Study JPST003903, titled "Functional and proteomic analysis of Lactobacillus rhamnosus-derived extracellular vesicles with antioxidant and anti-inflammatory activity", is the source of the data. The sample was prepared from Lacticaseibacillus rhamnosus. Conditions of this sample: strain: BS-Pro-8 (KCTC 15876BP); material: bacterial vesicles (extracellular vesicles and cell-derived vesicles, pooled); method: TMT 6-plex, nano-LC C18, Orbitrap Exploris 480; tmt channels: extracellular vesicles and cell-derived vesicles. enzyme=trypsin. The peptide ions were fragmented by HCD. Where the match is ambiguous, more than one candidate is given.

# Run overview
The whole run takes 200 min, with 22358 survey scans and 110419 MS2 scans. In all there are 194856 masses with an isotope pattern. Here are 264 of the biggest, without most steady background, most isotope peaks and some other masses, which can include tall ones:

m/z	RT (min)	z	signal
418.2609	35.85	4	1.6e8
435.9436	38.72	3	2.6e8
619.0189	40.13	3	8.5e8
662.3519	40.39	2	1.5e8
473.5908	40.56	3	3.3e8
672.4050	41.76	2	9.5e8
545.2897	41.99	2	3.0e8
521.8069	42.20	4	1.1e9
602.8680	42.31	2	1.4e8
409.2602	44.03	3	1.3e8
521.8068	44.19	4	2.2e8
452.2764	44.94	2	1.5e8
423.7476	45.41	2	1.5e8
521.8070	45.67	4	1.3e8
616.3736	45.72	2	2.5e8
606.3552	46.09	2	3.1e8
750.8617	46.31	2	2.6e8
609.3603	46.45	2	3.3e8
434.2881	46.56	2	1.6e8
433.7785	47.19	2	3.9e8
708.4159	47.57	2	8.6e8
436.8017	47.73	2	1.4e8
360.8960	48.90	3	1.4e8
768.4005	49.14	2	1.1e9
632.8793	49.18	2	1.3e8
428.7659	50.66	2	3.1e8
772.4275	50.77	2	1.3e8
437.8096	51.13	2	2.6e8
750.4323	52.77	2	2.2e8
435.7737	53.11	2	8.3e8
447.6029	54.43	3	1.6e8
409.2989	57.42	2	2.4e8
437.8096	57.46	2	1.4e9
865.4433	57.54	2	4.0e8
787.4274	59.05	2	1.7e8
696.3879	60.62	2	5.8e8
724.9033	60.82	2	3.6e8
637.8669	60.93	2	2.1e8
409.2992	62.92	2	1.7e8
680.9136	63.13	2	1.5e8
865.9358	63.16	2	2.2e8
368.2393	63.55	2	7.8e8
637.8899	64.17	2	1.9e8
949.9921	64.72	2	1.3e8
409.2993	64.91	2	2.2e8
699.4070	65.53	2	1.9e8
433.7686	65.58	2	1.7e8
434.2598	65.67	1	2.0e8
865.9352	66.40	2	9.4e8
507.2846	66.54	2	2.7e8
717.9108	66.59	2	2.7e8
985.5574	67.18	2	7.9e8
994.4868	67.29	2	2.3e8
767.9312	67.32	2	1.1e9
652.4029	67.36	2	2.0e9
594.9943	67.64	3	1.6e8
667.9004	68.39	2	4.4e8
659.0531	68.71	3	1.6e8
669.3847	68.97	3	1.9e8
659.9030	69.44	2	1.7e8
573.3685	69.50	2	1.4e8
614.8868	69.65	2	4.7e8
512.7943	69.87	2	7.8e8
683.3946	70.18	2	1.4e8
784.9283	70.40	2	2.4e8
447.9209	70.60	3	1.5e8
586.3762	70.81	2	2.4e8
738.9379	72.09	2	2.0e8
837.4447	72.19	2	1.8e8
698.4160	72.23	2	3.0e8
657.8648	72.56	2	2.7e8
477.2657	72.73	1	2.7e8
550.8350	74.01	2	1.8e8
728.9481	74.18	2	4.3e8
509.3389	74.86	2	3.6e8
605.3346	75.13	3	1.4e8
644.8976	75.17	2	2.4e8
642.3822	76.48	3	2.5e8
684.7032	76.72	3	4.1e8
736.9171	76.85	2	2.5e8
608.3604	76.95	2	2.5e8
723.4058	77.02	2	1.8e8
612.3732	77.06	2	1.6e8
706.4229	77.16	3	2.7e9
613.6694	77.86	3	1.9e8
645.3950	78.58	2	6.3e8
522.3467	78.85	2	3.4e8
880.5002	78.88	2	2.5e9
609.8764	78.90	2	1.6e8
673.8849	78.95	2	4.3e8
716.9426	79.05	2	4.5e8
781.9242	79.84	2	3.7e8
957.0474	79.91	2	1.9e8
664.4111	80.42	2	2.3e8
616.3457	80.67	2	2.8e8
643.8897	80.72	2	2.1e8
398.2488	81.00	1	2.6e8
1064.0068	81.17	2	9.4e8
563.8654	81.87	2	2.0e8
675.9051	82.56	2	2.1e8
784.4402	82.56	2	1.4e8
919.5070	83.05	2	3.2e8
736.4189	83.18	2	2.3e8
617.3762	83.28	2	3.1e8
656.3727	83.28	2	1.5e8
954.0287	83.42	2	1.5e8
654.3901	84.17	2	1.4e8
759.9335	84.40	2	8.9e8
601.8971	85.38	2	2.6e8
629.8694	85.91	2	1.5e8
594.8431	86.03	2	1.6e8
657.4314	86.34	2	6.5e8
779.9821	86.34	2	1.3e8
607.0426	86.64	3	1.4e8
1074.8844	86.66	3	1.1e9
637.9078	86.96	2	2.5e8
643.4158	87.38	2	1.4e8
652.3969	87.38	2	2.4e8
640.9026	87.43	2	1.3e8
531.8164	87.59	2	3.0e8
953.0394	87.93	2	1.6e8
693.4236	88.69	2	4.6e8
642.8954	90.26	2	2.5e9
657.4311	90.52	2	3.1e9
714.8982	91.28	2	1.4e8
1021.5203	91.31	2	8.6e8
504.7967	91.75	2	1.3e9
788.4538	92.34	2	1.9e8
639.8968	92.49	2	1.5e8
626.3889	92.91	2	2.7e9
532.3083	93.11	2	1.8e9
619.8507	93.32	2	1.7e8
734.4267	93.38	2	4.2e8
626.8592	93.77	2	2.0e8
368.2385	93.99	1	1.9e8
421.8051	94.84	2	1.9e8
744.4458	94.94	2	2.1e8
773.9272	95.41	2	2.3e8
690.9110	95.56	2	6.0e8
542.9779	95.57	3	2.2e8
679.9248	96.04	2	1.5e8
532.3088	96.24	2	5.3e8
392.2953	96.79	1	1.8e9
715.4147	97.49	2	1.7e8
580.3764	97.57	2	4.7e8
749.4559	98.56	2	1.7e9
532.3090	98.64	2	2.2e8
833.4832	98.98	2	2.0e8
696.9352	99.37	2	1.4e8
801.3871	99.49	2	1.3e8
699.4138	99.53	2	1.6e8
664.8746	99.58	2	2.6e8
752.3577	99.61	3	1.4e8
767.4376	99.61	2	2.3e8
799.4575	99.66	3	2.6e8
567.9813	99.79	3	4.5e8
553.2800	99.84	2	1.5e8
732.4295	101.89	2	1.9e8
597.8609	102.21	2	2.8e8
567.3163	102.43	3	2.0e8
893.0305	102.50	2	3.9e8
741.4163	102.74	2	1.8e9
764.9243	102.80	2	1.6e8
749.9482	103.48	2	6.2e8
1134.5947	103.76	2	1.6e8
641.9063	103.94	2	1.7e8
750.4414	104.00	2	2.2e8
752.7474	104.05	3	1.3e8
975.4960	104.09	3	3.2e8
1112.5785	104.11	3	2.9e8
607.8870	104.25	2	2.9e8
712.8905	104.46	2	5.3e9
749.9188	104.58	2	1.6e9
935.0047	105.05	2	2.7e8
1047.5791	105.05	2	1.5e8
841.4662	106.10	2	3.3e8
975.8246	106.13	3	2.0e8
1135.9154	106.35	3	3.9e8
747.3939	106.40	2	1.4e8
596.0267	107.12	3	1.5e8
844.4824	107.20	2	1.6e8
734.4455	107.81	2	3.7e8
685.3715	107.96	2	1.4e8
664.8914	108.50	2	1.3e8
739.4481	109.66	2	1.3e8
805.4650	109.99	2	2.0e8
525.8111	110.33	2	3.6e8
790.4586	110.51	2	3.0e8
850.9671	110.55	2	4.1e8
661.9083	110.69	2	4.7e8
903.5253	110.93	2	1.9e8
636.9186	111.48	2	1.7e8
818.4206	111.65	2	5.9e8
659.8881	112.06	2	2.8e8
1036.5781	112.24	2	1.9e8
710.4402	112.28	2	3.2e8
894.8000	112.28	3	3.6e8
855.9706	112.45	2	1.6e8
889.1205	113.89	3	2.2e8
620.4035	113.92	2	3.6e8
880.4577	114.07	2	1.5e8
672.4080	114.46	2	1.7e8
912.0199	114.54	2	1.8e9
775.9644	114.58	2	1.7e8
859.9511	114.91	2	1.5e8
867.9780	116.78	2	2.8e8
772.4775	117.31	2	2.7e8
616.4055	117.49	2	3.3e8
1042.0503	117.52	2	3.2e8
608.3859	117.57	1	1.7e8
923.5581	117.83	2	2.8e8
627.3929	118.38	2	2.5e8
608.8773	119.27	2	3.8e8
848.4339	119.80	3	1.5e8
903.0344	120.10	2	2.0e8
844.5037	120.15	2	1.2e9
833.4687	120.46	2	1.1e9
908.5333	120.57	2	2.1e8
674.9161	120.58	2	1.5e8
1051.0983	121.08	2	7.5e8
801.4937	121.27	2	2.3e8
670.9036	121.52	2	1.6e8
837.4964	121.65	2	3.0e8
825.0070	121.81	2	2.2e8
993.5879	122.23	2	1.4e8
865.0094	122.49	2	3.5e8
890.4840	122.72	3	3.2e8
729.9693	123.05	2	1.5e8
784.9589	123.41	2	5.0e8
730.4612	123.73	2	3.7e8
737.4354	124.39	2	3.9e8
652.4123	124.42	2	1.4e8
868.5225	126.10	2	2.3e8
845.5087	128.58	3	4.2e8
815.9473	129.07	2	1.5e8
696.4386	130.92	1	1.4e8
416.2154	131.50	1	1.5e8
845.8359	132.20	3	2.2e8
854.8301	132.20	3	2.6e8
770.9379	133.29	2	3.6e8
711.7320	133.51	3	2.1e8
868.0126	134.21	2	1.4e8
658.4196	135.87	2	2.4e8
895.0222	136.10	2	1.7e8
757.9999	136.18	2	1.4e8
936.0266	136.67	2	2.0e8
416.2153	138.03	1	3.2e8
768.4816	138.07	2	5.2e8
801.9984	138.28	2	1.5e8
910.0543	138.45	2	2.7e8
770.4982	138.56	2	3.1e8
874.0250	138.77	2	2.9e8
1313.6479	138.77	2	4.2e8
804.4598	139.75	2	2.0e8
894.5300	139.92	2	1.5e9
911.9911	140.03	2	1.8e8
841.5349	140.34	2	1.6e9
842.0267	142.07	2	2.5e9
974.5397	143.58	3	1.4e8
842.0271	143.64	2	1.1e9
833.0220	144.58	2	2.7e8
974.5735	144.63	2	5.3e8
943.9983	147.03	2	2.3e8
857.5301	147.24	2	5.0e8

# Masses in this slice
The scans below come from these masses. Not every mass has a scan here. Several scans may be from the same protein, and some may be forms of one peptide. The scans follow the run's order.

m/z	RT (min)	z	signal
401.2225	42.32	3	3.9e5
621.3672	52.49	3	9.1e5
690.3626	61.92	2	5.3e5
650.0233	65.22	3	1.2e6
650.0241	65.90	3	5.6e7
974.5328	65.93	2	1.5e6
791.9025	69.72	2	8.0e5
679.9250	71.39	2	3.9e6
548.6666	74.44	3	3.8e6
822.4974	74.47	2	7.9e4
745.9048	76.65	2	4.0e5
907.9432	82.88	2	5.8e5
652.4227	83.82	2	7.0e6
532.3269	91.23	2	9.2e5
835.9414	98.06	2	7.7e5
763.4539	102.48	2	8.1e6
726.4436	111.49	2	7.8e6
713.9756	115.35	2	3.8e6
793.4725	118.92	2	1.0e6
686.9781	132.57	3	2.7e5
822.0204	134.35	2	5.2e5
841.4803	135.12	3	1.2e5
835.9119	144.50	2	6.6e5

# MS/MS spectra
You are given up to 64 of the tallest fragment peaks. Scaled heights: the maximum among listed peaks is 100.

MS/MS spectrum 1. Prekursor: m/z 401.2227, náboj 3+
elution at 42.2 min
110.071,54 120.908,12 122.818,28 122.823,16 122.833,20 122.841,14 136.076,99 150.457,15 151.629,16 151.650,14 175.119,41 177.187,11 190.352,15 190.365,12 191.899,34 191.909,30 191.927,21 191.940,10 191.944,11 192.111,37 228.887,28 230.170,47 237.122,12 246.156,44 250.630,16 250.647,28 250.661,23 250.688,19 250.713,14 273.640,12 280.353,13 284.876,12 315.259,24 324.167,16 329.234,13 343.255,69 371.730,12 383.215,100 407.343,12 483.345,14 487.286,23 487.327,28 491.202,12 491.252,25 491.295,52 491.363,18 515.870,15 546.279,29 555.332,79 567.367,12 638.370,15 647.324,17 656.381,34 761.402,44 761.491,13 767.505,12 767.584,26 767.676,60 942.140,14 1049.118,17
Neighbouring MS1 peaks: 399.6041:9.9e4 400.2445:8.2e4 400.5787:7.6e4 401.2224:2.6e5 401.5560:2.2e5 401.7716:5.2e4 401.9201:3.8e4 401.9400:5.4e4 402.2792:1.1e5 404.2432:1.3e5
Sequence: (+229.16)-LPDTYHAR, probability 99%
Fragment assignments: H immonium = 110.071, Y immonium = 136.076, y1 = 175.119, y3^2 = 192.111, cleaved tag = 230.170, y2 = 246.156, y4^2 = 273.640, a1 = 315.259, y5^2 = 324.167, b1 = 343.255, y3 = 383.215, y4 = 546.279, b3 = 555.332, b4-H2O = 638.370, y5 = 647.324, b4 = 656.381

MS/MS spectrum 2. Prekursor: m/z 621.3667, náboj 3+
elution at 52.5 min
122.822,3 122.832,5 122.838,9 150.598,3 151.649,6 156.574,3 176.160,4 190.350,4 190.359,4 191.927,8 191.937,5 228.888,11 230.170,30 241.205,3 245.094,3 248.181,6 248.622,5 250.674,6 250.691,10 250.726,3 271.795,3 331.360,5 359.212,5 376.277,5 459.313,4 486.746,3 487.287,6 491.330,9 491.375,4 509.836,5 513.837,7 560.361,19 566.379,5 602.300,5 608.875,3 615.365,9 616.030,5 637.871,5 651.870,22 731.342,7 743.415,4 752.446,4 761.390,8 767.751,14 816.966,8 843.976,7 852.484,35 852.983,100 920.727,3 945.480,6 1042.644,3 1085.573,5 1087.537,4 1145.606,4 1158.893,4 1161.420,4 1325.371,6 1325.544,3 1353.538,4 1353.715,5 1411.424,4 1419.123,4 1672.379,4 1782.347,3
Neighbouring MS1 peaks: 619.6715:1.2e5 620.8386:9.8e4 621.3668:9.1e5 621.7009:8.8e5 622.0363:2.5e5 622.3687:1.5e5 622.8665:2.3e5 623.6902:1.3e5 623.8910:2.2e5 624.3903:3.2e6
Sequence: (+229.16)-ENEEITK(+229.16)PSK(+229.16), probability 99%
Fragment assignments: cleaved tag = 230.170, b1 = 359.212, y1 = 376.277, y4^2 = 459.313, y5^2 = 509.836, y3 = 560.361, y6^2 = 566.379, b3 = 602.300, prec-H2O^3 = 615.365, b7^2 = 651.870, b4 = 731.342, y9^2 = 752.446, b6 = 945.480

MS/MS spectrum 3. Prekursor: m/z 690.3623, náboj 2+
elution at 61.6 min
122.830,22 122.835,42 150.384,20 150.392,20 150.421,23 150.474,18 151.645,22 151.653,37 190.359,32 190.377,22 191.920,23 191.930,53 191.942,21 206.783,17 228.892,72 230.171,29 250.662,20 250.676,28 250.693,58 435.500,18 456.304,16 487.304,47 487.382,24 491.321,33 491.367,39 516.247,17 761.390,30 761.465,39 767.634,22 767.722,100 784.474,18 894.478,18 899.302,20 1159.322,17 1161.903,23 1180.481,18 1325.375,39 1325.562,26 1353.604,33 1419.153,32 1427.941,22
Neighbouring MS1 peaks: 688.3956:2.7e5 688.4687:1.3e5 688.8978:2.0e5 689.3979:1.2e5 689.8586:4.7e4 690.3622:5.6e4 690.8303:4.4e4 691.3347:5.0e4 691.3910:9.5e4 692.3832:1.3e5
Sequence: unassigned

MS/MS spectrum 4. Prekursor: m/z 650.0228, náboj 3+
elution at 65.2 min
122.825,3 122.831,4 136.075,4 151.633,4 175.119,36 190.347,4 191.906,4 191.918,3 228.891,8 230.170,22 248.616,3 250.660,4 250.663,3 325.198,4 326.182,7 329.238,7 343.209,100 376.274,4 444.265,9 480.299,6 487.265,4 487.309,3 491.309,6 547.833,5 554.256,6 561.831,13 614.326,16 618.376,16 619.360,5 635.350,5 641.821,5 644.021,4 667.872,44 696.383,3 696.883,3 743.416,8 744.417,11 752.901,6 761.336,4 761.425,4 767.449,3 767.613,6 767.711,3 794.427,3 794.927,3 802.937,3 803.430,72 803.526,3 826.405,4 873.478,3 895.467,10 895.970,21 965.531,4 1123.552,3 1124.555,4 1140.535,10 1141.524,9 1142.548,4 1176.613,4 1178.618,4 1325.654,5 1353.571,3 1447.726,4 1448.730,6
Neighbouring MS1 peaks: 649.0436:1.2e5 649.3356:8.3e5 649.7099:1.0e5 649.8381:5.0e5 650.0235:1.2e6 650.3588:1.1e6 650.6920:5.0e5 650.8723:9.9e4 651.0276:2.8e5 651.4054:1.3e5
Sequence: (+229.16)-VDTGK(+229.16)YPDGVDPAR, probability 99%
Fragment assignments: Y immonium = 136.075, y1 = 175.119, cleaved tag = 230.170, y3-H2O = 325.198, y3-NH3 = 326.182, b1 = 329.238, y3 = 343.209, b2 = 444.265, b5^2 = 480.299, b6^2 = 561.831, y6 = 614.326, prec-H2O^3 = 644.021, b8^2 = 667.872, b9^2 = 696.383, b9^2 isotope = 696.883, y12^2 = 752.901, b11-H2O^2 = 794.427, b11-H2O^2 isotope = 794.927, b11^2 = 803.430, y8 = 826.405

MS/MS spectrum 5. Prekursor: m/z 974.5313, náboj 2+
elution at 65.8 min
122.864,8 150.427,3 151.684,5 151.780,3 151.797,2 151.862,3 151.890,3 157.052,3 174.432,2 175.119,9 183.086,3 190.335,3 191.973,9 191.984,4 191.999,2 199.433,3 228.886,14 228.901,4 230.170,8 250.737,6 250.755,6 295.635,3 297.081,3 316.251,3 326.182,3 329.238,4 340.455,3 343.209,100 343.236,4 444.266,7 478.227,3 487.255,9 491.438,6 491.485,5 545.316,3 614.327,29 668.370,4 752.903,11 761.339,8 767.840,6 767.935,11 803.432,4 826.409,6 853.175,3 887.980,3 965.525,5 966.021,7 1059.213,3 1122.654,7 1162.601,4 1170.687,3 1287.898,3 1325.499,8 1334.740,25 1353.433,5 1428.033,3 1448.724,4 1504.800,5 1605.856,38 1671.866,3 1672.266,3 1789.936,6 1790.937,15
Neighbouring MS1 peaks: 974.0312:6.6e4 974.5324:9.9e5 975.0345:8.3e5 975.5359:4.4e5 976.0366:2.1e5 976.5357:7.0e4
The same neutral mass as scan 4, in a different charge state. Recurring here: scan 4's b1, b2, b11^2, y1, y3, y6, y8 and y12^2.
Sequence: (+229.16)-VDTGK(+229.16)YPDGVDPAR, probability 99%
Fragment assignments: y1 = 175.119, cleaved tag = 230.170, y3-NH3 = 326.182, b1 = 329.238, y3 = 343.209, b2 = 444.266, b3 = 545.316, y6 = 614.327, y12^2 = 752.903, b11^2 = 803.432, y8 = 826.409, prec-H2O^2 = 965.525, prec-NH3^2 = 966.021, b6 = 1122.654, b8 = 1334.740, y12 = 1504.800, b11 = 1605.856

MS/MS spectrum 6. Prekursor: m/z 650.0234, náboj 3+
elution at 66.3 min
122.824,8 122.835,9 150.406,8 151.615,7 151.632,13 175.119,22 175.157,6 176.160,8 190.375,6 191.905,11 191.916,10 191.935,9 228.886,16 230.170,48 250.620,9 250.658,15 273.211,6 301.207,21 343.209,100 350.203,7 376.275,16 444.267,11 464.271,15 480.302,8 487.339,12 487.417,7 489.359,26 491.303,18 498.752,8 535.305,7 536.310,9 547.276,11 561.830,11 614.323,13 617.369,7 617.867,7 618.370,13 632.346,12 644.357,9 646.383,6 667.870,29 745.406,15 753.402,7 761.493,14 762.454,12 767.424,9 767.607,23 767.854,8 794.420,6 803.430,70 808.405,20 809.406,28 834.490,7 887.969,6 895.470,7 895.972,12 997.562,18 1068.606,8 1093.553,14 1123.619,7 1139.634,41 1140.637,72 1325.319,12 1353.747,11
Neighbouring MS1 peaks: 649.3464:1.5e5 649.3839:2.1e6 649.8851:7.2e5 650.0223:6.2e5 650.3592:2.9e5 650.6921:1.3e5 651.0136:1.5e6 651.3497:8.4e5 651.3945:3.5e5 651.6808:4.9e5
Same neutral mass as scan 5, at another charge and at about the same time. The peaks in common include that scan's b2, b11^2, y1, y3 and y6.
Sequence: (+229.16)-VDTGK(+229.16)YPDGVDPAR, probability 90%
Fragment assignments: y1 = 175.119, cleaved tag = 230.170, y3 = 343.209, b2 = 444.267, b5^2 = 480.302, b6^2 = 561.830, y6 = 614.323, b8^2 = 667.870, b11-H2O^2 = 794.420, b11^2 = 803.430, y8-H2O = 808.405

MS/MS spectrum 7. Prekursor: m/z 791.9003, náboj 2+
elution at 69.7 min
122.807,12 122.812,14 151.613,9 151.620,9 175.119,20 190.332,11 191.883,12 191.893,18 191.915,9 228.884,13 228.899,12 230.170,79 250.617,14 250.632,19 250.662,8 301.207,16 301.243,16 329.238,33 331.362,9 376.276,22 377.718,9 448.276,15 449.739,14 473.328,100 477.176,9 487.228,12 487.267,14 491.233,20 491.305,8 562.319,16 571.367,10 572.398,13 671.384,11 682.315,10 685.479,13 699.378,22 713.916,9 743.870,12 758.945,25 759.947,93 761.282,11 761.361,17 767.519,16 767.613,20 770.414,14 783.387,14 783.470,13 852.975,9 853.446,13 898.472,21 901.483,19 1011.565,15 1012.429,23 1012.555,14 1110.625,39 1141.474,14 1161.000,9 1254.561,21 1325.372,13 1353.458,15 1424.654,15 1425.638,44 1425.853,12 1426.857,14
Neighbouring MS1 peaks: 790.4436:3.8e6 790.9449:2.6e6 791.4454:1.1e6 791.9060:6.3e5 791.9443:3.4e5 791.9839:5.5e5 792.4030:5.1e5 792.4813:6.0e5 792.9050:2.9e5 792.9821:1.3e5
Sequence: (+229.16)-VIEGGSEFSSGER, probability 90%
Fragment assignments: y1 = 175.119, cleaved tag = 230.170, a1 = 301.243, b1 = 329.238, b3 = 571.367, y6 = 682.315, prec-NH3^2 = 783.387, b7 = 901.483, y10 = 1012.429, y11 = 1141.474, y12 = 1254.561
Likely interfering peptide: (+229.16)-AFNHAQIVPK(+229.16), 2+, precursor 791.99. Ions: y1 = 376.276, b2 = 448.276, y2 = 473.328, b3 = 562.319, y3 = 572.398, y4 = 685.479, b4 = 699.378, b5 = 770.414, b6 = 898.472, b8 = 1110.625

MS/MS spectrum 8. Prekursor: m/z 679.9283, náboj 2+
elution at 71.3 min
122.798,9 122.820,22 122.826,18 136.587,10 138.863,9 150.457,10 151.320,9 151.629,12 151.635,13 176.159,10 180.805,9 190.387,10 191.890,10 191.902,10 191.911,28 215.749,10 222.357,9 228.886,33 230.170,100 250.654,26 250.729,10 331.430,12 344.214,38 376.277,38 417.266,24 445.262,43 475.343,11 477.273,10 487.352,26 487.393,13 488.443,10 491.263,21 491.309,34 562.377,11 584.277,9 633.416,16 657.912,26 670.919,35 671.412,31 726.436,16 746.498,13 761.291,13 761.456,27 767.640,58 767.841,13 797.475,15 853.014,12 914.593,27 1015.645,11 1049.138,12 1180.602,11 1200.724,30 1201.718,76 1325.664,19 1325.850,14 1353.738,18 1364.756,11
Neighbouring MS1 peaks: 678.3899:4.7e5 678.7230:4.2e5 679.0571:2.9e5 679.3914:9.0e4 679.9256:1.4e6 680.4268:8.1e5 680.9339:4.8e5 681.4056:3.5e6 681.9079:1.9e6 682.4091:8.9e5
Sequence: (+229.16)-NTPALASVK(+229.16), probability 99%
Fragment assignments: cleaved tag = 230.170, b1 = 344.214, y1 = 376.277, a2 = 417.266, b2 = 445.262, y2 = 475.343, y3 = 562.377, y4 = 633.416, prec-H2O^2 = 670.919, prec-NH3^2 = 671.412, b5 = 726.436, y5 = 746.498, b6 = 797.475, y7 = 914.593, y8 = 1015.645

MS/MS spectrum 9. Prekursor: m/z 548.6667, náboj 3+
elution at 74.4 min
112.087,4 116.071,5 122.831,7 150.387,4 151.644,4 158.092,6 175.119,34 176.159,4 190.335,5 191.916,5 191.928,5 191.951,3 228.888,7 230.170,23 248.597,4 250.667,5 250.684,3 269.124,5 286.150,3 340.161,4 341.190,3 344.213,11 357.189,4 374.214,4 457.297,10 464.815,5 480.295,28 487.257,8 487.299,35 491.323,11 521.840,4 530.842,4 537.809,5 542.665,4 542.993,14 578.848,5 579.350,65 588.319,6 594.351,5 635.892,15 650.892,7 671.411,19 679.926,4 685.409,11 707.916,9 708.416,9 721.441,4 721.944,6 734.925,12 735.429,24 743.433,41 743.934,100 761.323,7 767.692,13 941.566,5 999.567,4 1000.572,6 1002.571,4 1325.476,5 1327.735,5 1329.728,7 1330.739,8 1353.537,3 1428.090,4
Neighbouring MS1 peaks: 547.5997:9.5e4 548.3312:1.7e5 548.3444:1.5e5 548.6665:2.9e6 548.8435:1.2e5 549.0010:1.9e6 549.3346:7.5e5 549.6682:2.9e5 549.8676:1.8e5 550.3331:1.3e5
Sequence: (+229.16)-NLIDK(+229.16)DIAQR, probability 99%
Fragment assignments: R-NH3 immonium = 112.087, y1-NH3 = 158.092, y1 = 175.119, cleaved tag = 230.170, y2-NH3 = 286.150, b1 = 344.213, y3-NH3 = 357.189, y3 = 374.214, b2 = 457.297, y6^2 = 480.295, y4 = 487.299, b5^2 = 521.840, y7^2 = 537.809, prec-H2O^3 = 542.665, prec-NH3^3 = 542.993, b6^2 = 579.350, internal DK(+229.16)D = 588.319, y8^2 = 594.351, b7^2 = 635.892, y9^2 = 650.892, b8^2 = 671.411, b4 = 685.409, y6-H2O = 941.566

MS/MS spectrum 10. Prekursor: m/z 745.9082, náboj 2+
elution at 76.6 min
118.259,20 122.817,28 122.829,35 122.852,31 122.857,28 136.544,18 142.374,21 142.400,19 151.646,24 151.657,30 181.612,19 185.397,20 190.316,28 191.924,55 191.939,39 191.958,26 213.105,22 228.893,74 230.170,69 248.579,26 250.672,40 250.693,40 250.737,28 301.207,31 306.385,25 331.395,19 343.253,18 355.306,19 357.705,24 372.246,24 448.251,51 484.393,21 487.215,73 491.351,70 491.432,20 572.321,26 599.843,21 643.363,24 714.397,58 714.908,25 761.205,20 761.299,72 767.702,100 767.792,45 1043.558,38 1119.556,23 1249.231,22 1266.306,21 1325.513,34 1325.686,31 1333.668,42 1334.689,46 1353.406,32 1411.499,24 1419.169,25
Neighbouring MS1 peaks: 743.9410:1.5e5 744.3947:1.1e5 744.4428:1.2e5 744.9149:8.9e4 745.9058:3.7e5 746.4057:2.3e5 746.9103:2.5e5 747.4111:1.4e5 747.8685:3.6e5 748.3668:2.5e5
Sequence: (+229.16)-AAAEAAITDVSSR, probability 90%
Fragment assignments: cleaved tag = 230.170, b1 = 301.207, b2 = 372.246, y4 = 448.251, b4 = 572.321, b5 = 643.363, b6 = 714.397, b9 = 1043.558, y11 = 1119.556

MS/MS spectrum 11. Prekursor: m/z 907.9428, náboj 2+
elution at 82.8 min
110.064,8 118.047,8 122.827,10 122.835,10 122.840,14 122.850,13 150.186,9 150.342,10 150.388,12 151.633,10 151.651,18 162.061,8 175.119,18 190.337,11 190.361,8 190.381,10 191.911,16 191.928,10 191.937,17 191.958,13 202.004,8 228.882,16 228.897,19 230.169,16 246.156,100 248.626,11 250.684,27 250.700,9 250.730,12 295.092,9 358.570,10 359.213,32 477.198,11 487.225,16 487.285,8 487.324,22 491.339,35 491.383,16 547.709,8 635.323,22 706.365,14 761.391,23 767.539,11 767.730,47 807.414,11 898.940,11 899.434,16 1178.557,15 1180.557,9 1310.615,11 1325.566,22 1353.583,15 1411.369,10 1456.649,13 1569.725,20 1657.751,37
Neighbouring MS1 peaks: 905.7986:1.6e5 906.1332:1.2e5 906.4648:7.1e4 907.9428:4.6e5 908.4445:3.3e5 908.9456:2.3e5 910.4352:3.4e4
Sequence: (+229.16)-EFEATNQEYLDAR, probability 99%
Fragment assignments: y1 = 175.119, cleaved tag = 230.169, y2 = 246.156, b1 = 359.213, b3 = 635.323, b4 = 706.365, b5 = 807.414, prec-H2O^2 = 898.940, prec-NH3^2 = 899.434, b8 = 1178.557, y10 = 1180.557, b11 = 1569.725

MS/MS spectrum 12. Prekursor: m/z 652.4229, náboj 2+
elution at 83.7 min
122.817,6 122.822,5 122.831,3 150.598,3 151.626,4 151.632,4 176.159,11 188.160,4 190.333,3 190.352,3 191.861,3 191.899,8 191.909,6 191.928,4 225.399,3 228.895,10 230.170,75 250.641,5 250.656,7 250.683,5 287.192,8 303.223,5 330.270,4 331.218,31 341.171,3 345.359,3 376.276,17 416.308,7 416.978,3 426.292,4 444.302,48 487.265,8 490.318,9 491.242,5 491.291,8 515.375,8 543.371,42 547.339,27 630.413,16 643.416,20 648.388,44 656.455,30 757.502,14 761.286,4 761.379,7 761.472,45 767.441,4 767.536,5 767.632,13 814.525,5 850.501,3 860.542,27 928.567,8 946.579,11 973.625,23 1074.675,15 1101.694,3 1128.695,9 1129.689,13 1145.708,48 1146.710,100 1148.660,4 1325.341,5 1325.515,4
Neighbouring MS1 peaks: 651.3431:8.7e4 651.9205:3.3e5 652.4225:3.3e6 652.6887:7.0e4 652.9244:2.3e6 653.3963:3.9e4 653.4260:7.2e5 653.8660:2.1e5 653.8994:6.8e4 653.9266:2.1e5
Sequence: (+229.16)-TLVLTGNK(+229.16), probability 99%
Fragment assignments: cleaved tag = 230.170, a1 = 303.223, b1 = 331.218, y1 = 376.276, a2 = 416.308, b2-H2O = 426.292, b2 = 444.302, y2 = 490.318, a3 = 515.375, b3 = 543.371, y3 = 547.339, prec-H2O^2 = 643.416, y4 = 648.388, b4 = 656.455, b5 = 757.502, y5 = 761.472, b6 = 814.525, y6 = 860.542, b7 = 928.567, y7 = 973.625

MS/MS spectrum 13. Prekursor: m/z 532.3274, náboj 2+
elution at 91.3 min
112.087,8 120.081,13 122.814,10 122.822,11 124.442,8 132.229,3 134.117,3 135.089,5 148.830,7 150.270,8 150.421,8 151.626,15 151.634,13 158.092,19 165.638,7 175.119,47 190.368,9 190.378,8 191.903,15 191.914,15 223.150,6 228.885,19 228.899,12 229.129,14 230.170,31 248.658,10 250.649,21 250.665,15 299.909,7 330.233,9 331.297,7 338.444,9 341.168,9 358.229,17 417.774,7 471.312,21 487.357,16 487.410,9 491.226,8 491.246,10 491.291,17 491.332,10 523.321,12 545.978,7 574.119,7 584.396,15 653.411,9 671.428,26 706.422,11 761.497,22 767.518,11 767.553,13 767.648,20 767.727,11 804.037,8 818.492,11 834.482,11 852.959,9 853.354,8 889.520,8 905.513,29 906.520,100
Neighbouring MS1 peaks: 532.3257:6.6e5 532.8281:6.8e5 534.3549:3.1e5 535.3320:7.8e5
Sequence: (+229.16)-QLISFAR, probability 95%
Fragment assignments: R-NH3 immonium = 112.087, F immonium = 120.081, y1-NH3 = 158.092, y1 = 175.119, y2-NH3 = 229.129, cleaved tag = 230.170, a1 = 330.233, b1 = 358.229, b2 = 471.312, prec-H2O^2 = 523.321, b3 = 584.396, b4-H2O = 653.411, b4 = 671.428, y6 = 706.422, b5 = 818.492

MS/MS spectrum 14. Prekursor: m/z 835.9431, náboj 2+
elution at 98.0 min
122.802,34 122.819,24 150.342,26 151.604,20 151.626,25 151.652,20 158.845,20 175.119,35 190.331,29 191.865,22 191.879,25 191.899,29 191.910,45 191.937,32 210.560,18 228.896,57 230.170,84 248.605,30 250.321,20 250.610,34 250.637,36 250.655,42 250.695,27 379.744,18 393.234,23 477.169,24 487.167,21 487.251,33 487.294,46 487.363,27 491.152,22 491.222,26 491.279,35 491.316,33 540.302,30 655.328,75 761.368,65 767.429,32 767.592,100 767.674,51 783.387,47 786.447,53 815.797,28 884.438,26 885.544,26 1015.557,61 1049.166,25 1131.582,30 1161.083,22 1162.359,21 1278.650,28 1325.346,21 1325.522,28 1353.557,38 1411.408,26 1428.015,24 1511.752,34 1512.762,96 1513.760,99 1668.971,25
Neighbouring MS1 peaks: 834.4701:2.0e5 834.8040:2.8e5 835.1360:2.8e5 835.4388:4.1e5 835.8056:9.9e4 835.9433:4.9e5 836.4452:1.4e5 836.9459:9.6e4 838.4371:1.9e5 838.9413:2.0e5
Sequence: (+229.16)-YFDQTPAGSIVSR via the M+1 peak, probability 99%
Fragment assignments: y1 = 175.119, cleaved tag = 230.170, b1 = 393.234, b2 = 540.302, b3 = 655.328, b4 = 783.387, y8 = 786.447, b5 = 884.438, y10 = 1015.557

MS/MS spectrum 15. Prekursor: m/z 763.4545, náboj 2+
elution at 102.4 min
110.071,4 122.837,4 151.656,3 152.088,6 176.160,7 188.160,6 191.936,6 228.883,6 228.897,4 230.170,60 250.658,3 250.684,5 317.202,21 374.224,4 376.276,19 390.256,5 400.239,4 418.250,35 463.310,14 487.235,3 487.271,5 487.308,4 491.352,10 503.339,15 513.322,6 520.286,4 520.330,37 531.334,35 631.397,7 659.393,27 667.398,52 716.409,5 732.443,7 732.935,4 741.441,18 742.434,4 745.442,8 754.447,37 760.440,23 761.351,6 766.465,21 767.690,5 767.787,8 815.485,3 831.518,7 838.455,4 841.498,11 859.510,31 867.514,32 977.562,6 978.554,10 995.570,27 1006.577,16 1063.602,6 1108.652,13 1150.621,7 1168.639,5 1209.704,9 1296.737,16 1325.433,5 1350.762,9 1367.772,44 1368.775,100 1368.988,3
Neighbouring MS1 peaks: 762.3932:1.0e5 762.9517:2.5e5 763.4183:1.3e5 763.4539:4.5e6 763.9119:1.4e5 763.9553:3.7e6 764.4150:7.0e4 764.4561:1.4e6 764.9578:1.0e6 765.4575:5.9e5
Sequence: (+229.16)-STIQTVFGSK(+229.16), probability 99%
Fragment assignments: cleaved tag = 230.170, b1 = 317.202, y1 = 376.276, a2 = 390.256, b2-H2O = 400.239, b2 = 418.250, y2 = 463.310, a3 = 503.339, b3-H2O = 513.322, y3 = 520.330, b3 = 531.334, a4 = 631.397, b4 = 659.393, y4 = 667.398, a5 = 732.443, b5-H2O = 742.434, prec-H2O^2 = 754.447, b5 = 760.440, y5 = 766.465, a6 = 831.518, b6-H2O = 841.498, b6 = 859.510, y6 = 867.514, y7-H2O = 977.562, y7-NH3 = 978.554, y7 = 995.570, b7 = 1006.577, b8 = 1063.602, y8 = 1108.652, b9 = 1150.621, y9 = 1209.704

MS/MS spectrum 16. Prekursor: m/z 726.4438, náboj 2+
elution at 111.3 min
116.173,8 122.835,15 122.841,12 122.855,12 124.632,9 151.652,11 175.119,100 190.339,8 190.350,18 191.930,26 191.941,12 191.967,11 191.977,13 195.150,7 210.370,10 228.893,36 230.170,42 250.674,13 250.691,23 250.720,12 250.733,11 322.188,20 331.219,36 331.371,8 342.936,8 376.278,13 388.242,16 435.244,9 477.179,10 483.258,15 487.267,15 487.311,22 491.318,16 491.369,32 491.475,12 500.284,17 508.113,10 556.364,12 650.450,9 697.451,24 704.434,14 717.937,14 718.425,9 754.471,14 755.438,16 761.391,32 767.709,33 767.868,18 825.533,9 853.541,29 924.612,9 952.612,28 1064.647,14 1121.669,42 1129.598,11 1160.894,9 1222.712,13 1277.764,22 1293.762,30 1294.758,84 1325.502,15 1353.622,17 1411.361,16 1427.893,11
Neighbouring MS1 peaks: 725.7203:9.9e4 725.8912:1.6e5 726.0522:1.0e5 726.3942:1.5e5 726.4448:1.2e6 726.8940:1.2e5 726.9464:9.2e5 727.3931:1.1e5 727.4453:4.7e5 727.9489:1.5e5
Sequence: (+229.16)-TGPVIGVVPLDR, probability 99%
Fragment assignments: y1 = 175.119, cleaved tag = 230.170, b1 = 331.219, b2 = 388.242, y4-NH3 = 483.258, y4 = 500.284, b5 = 697.451, prec-NH3^2 = 717.937, b6 = 754.471, y7 = 755.438, b7 = 853.541, a8 = 924.612, b8 = 952.612, y10 = 1064.647, y11 = 1121.669, b11 = 1277.764

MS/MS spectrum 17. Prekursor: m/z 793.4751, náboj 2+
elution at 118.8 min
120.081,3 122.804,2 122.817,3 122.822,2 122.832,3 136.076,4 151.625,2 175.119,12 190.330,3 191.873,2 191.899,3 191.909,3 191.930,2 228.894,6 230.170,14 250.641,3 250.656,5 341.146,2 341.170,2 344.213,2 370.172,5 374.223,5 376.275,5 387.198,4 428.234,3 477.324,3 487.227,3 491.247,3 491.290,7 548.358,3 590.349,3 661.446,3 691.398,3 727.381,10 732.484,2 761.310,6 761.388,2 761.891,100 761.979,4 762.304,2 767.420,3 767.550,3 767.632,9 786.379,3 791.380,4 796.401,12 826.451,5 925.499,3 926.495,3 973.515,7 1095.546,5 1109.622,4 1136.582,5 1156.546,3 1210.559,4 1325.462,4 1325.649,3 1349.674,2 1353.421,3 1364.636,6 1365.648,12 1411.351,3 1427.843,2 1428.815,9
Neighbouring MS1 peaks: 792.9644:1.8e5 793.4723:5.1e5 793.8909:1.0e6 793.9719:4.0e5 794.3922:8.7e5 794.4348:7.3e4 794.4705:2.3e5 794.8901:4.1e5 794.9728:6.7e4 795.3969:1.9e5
Sequence: (+229.16)-GGFVTYALATK(+229.16), probability 90%
Fragment assignments: F immonium = 120.081, Y immonium = 136.076, cleaved tag = 230.170, b2 = 344.213, y1 = 376.275, y2 = 477.324, y3 = 548.358, b4 = 590.349, y4 = 661.446, b5 = 691.398, y5 = 732.484, b7 = 925.499, b7 isotope = 926.495, b9 = 1109.622

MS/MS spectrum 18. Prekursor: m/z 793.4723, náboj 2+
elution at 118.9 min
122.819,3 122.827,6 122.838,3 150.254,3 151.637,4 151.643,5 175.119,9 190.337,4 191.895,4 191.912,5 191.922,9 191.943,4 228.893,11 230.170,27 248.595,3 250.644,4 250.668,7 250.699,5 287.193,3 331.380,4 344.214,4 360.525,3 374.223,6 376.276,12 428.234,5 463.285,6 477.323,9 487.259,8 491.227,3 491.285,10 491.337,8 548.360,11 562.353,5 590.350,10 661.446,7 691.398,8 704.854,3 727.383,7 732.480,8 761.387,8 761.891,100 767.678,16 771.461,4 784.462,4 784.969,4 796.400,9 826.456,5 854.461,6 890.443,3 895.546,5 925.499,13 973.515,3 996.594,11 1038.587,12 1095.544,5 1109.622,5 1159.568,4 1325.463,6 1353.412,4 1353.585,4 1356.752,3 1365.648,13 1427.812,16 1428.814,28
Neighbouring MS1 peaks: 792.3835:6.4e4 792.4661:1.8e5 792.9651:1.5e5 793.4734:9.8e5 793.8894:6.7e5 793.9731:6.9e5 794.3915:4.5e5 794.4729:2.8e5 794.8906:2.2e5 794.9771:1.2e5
Same precursor as scan 17 and at about the same time. Shared peaks include scan 17's b5, b7, b9, y1, y2, y3, y4 and y5.
Sequence: (+229.16)-GGFVTYALATK(+229.16), probability 99%
Fragment assignments: cleaved tag = 230.170, b1 = 287.193, b2 = 344.214, y1 = 376.276, a3 = 463.285, y2 = 477.323, b3 = 491.285, y3 = 548.360, a4 = 562.353, b4 = 590.350, y4 = 661.446, b5 = 691.398, y5 = 732.480, prec-H2O^2 = 784.462, prec-H2O^2 isotope = 784.969, b6 = 854.461, y6 = 895.546, b7 = 925.499, y7 = 996.594, b8 = 1038.587, b9 = 1109.622

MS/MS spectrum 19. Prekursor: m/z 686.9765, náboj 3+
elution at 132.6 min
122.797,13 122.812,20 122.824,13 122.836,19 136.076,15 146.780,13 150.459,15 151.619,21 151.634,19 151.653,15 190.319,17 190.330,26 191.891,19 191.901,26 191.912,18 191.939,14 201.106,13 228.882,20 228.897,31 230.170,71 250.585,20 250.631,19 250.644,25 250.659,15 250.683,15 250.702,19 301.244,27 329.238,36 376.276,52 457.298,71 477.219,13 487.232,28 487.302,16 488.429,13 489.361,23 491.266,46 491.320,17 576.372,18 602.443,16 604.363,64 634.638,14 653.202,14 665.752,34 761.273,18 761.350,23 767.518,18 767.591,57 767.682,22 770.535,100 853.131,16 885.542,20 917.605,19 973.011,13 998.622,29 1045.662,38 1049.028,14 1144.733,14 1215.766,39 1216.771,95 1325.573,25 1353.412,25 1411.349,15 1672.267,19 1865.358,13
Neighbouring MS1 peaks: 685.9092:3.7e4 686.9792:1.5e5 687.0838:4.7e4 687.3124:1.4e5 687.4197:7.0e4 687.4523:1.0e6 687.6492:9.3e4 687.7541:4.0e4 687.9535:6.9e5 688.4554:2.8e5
Sequence: none found
Part of the spectrum fits: (+229.16)-VQFPALLK(+229.16), 2+, precursor 687.45. Ions: y1 = 376.276, b2 = 457.298, y2 = 489.361, y3 = 602.443, b3 = 604.363, y5 = 770.535, b6 = 885.542, y6 = 917.605, b7 = 998.622, y7 = 1045.662

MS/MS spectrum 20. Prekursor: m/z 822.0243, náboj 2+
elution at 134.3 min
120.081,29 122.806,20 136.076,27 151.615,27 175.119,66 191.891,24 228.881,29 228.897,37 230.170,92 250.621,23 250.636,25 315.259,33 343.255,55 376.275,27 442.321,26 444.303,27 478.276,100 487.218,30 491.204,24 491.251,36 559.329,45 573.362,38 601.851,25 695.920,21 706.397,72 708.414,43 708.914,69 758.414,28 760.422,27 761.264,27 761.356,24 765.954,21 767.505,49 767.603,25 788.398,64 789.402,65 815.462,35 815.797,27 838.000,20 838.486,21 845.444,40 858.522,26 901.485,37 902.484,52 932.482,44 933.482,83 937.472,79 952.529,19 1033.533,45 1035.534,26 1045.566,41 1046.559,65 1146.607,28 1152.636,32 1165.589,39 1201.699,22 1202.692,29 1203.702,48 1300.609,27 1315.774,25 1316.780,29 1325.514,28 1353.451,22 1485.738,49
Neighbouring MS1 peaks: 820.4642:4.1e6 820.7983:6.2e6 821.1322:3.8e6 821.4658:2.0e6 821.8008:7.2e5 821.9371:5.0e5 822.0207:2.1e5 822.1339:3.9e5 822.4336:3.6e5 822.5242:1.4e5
Sequence: (+229.16)-IVMIVGPTAVGK(+229.16), probability 65%
Fragment assignments: cleaved tag = 230.170, a1 = 315.259, b1 = 343.255, y1 = 376.275, b2 = 442.321, b3 = 573.362, b5-H2O = 767.505, y7 = 858.522
Likely interfering peptide: (+229.16)-ITFDGSSIDGFVR, 2+, precursor 821.94. Ions: y1 = 175.119, b2 = 444.303, y4 = 478.276, b4 = 706.397, y9 = 937.472, b9 = 1165.589, y12 = 1300.609

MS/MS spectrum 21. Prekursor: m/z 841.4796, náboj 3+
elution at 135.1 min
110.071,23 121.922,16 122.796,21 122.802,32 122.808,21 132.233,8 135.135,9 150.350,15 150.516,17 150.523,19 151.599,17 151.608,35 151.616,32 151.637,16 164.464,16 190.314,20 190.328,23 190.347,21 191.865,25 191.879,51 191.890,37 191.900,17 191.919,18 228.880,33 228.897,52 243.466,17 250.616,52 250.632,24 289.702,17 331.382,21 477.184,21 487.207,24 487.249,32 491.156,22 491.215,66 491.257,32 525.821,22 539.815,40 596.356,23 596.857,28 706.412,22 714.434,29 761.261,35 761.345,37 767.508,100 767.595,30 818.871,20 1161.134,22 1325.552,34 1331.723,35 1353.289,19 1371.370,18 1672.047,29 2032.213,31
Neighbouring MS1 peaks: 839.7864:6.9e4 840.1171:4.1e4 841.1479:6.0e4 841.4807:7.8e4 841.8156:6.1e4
Sequence: (+229.16)-QTLAAHLNLPLVEDAGAMAK(+229.16) via the M+1 peak, probability 50%
Fragment assignments: H immonium = 110.071, b8^2 = 539.815, b9^2 = 596.356, b9^2 isotope = 596.857, y5 = 706.412, b5 = 714.434

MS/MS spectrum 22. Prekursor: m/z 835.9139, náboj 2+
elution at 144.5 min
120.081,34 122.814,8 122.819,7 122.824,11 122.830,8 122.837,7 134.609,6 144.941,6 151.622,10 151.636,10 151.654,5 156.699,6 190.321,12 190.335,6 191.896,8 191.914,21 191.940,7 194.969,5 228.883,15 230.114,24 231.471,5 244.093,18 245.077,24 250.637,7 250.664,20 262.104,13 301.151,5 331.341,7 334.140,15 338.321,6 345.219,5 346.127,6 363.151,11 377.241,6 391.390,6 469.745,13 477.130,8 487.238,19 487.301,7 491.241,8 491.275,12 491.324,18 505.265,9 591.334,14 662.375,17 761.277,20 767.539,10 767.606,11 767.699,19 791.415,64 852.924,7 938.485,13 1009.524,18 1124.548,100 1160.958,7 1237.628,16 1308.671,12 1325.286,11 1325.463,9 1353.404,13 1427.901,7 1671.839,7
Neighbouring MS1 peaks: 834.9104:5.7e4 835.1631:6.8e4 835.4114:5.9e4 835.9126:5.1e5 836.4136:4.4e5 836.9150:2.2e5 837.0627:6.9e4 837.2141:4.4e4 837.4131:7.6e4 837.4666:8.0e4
Sequence: (+229.16)-FVDAEFADIATQD, probability 99%
Fragment assignments: F immonium = 120.081, internal TQ = 230.114, y2-H2O = 244.093, y2-NH3 = 245.077, y2 = 262.104, internal ATQ = 301.151, internal FAD = 334.140, y3-NH3 = 346.127, y3 = 363.151, b1 = 377.241, b3 = 591.334, b4 = 662.375, b5 = 791.415, b6 = 938.485, b7 = 1009.524, b8 = 1124.548, b9 = 1237.628, b10 = 1308.671

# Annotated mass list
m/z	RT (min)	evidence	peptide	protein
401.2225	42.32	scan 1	(+229.16)-LPDTYHAR	ABC transporter ATP-binding protein (A0A508Z5E0)
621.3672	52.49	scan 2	(+229.16)-ENEEITK(+229.16)PSK(+229.16)	Uncharacterized protein (A0AB74ID33)
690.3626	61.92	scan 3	unknown	-
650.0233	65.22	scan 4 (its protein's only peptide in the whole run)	(+229.16)-VDTGK(+229.16)YPDGVDPAR	Small conserved membrane protein (A0A5P5ZAD0) (rests on one peptide)
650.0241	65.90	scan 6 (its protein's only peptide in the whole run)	(+229.16)-VDTGK(+229.16)YPDGVDPAR	Small conserved membrane protein (A0A5P5ZAD0) (rests on one peptide)
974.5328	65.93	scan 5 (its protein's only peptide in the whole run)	(+229.16)-VDTGK(+229.16)YPDGVDPAR	Small conserved membrane protein (A0A5P5ZAD0) (rests on one peptide)
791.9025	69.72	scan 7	(+229.16)-VIEGGSEFSSGER	ABC transporter ATP-binding protein (A0A508Z5E0)
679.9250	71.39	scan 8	(+229.16)-NTPALASVK(+229.16)	Monooxygenase (A0AAP8LWI0)
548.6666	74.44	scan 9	(+229.16)-NLIDK(+229.16)DIAQR	Uncharacterized protein (A0AB74ID33)
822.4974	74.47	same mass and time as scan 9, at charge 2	(+229.16)-NLIDK(+229.16)DIAQR	Uncharacterized protein (A0AB74ID33)
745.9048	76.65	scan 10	(+229.16)-AAAEAAITDVSSR	miaA
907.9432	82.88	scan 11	(+229.16)-EFEATNQEYLDAR	ABC transporter ATP-binding protein (A0A508Z5E0)
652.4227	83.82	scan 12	(+229.16)-TLVLTGNK(+229.16)	ybaK
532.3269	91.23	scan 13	(+229.16)-QLISFAR	ABC transporter ATP-binding protein (A0A508Z5E0)
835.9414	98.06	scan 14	(+229.16)-YFDQTPAGSIVSR via the M+1 peak	ABC transporter ATP-binding protein (A0A508Z5E0)
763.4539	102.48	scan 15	(+229.16)-STIQTVFGSK(+229.16)	Monooxygenase (A0AAP8LWI0)
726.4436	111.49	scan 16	(+229.16)-TGPVIGVVPLDR	ybaK
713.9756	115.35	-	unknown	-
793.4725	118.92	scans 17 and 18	(+229.16)-GGFVTYALATK(+229.16)	cinA
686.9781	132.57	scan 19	unknown	-
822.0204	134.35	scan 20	(+229.16)-IVMIVGPTAVGK(+229.16) (uncertain)	miaA, if the peptide is right
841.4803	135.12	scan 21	(+229.16)-QTLAAHLNLPLVEDAGAMAK(+229.16) via the M+1 peak (uncertain)	cinA, if the peptide is right
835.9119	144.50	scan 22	(+229.16)-FVDAEFADIATQD	ybaK

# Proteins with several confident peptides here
- Scans 1, 7, 11, 13 and 14: 5 peptides of ABC transporter ATP-binding protein (E6L36_06665, A0A508Z5E0). These scans cover residues 127-139, 240-252 and 478-505 of its 600 residues.
- Scans 2 and 9: 2 peptides of Uncharacterized protein (E6L36_09455, A0AB74ID33). These scans cover residues 7-16 and 20-29 of its 62 residues.
- Scans 8 and 15: 2 peptides of Monooxygenase (CYJ91_00485, A0AAP8LWI0). These scans cover residues 2-11 and 134-142 of its 167 residues.
- Scans 12, 16 and 22: 3 peptides of Cys-tRNA(Pro)/Cys-tRNA(Cys) deacylase (ybaK, A0A0E3D3U3). These scans cover residues 54-73 and 154-166 of its 166 residues.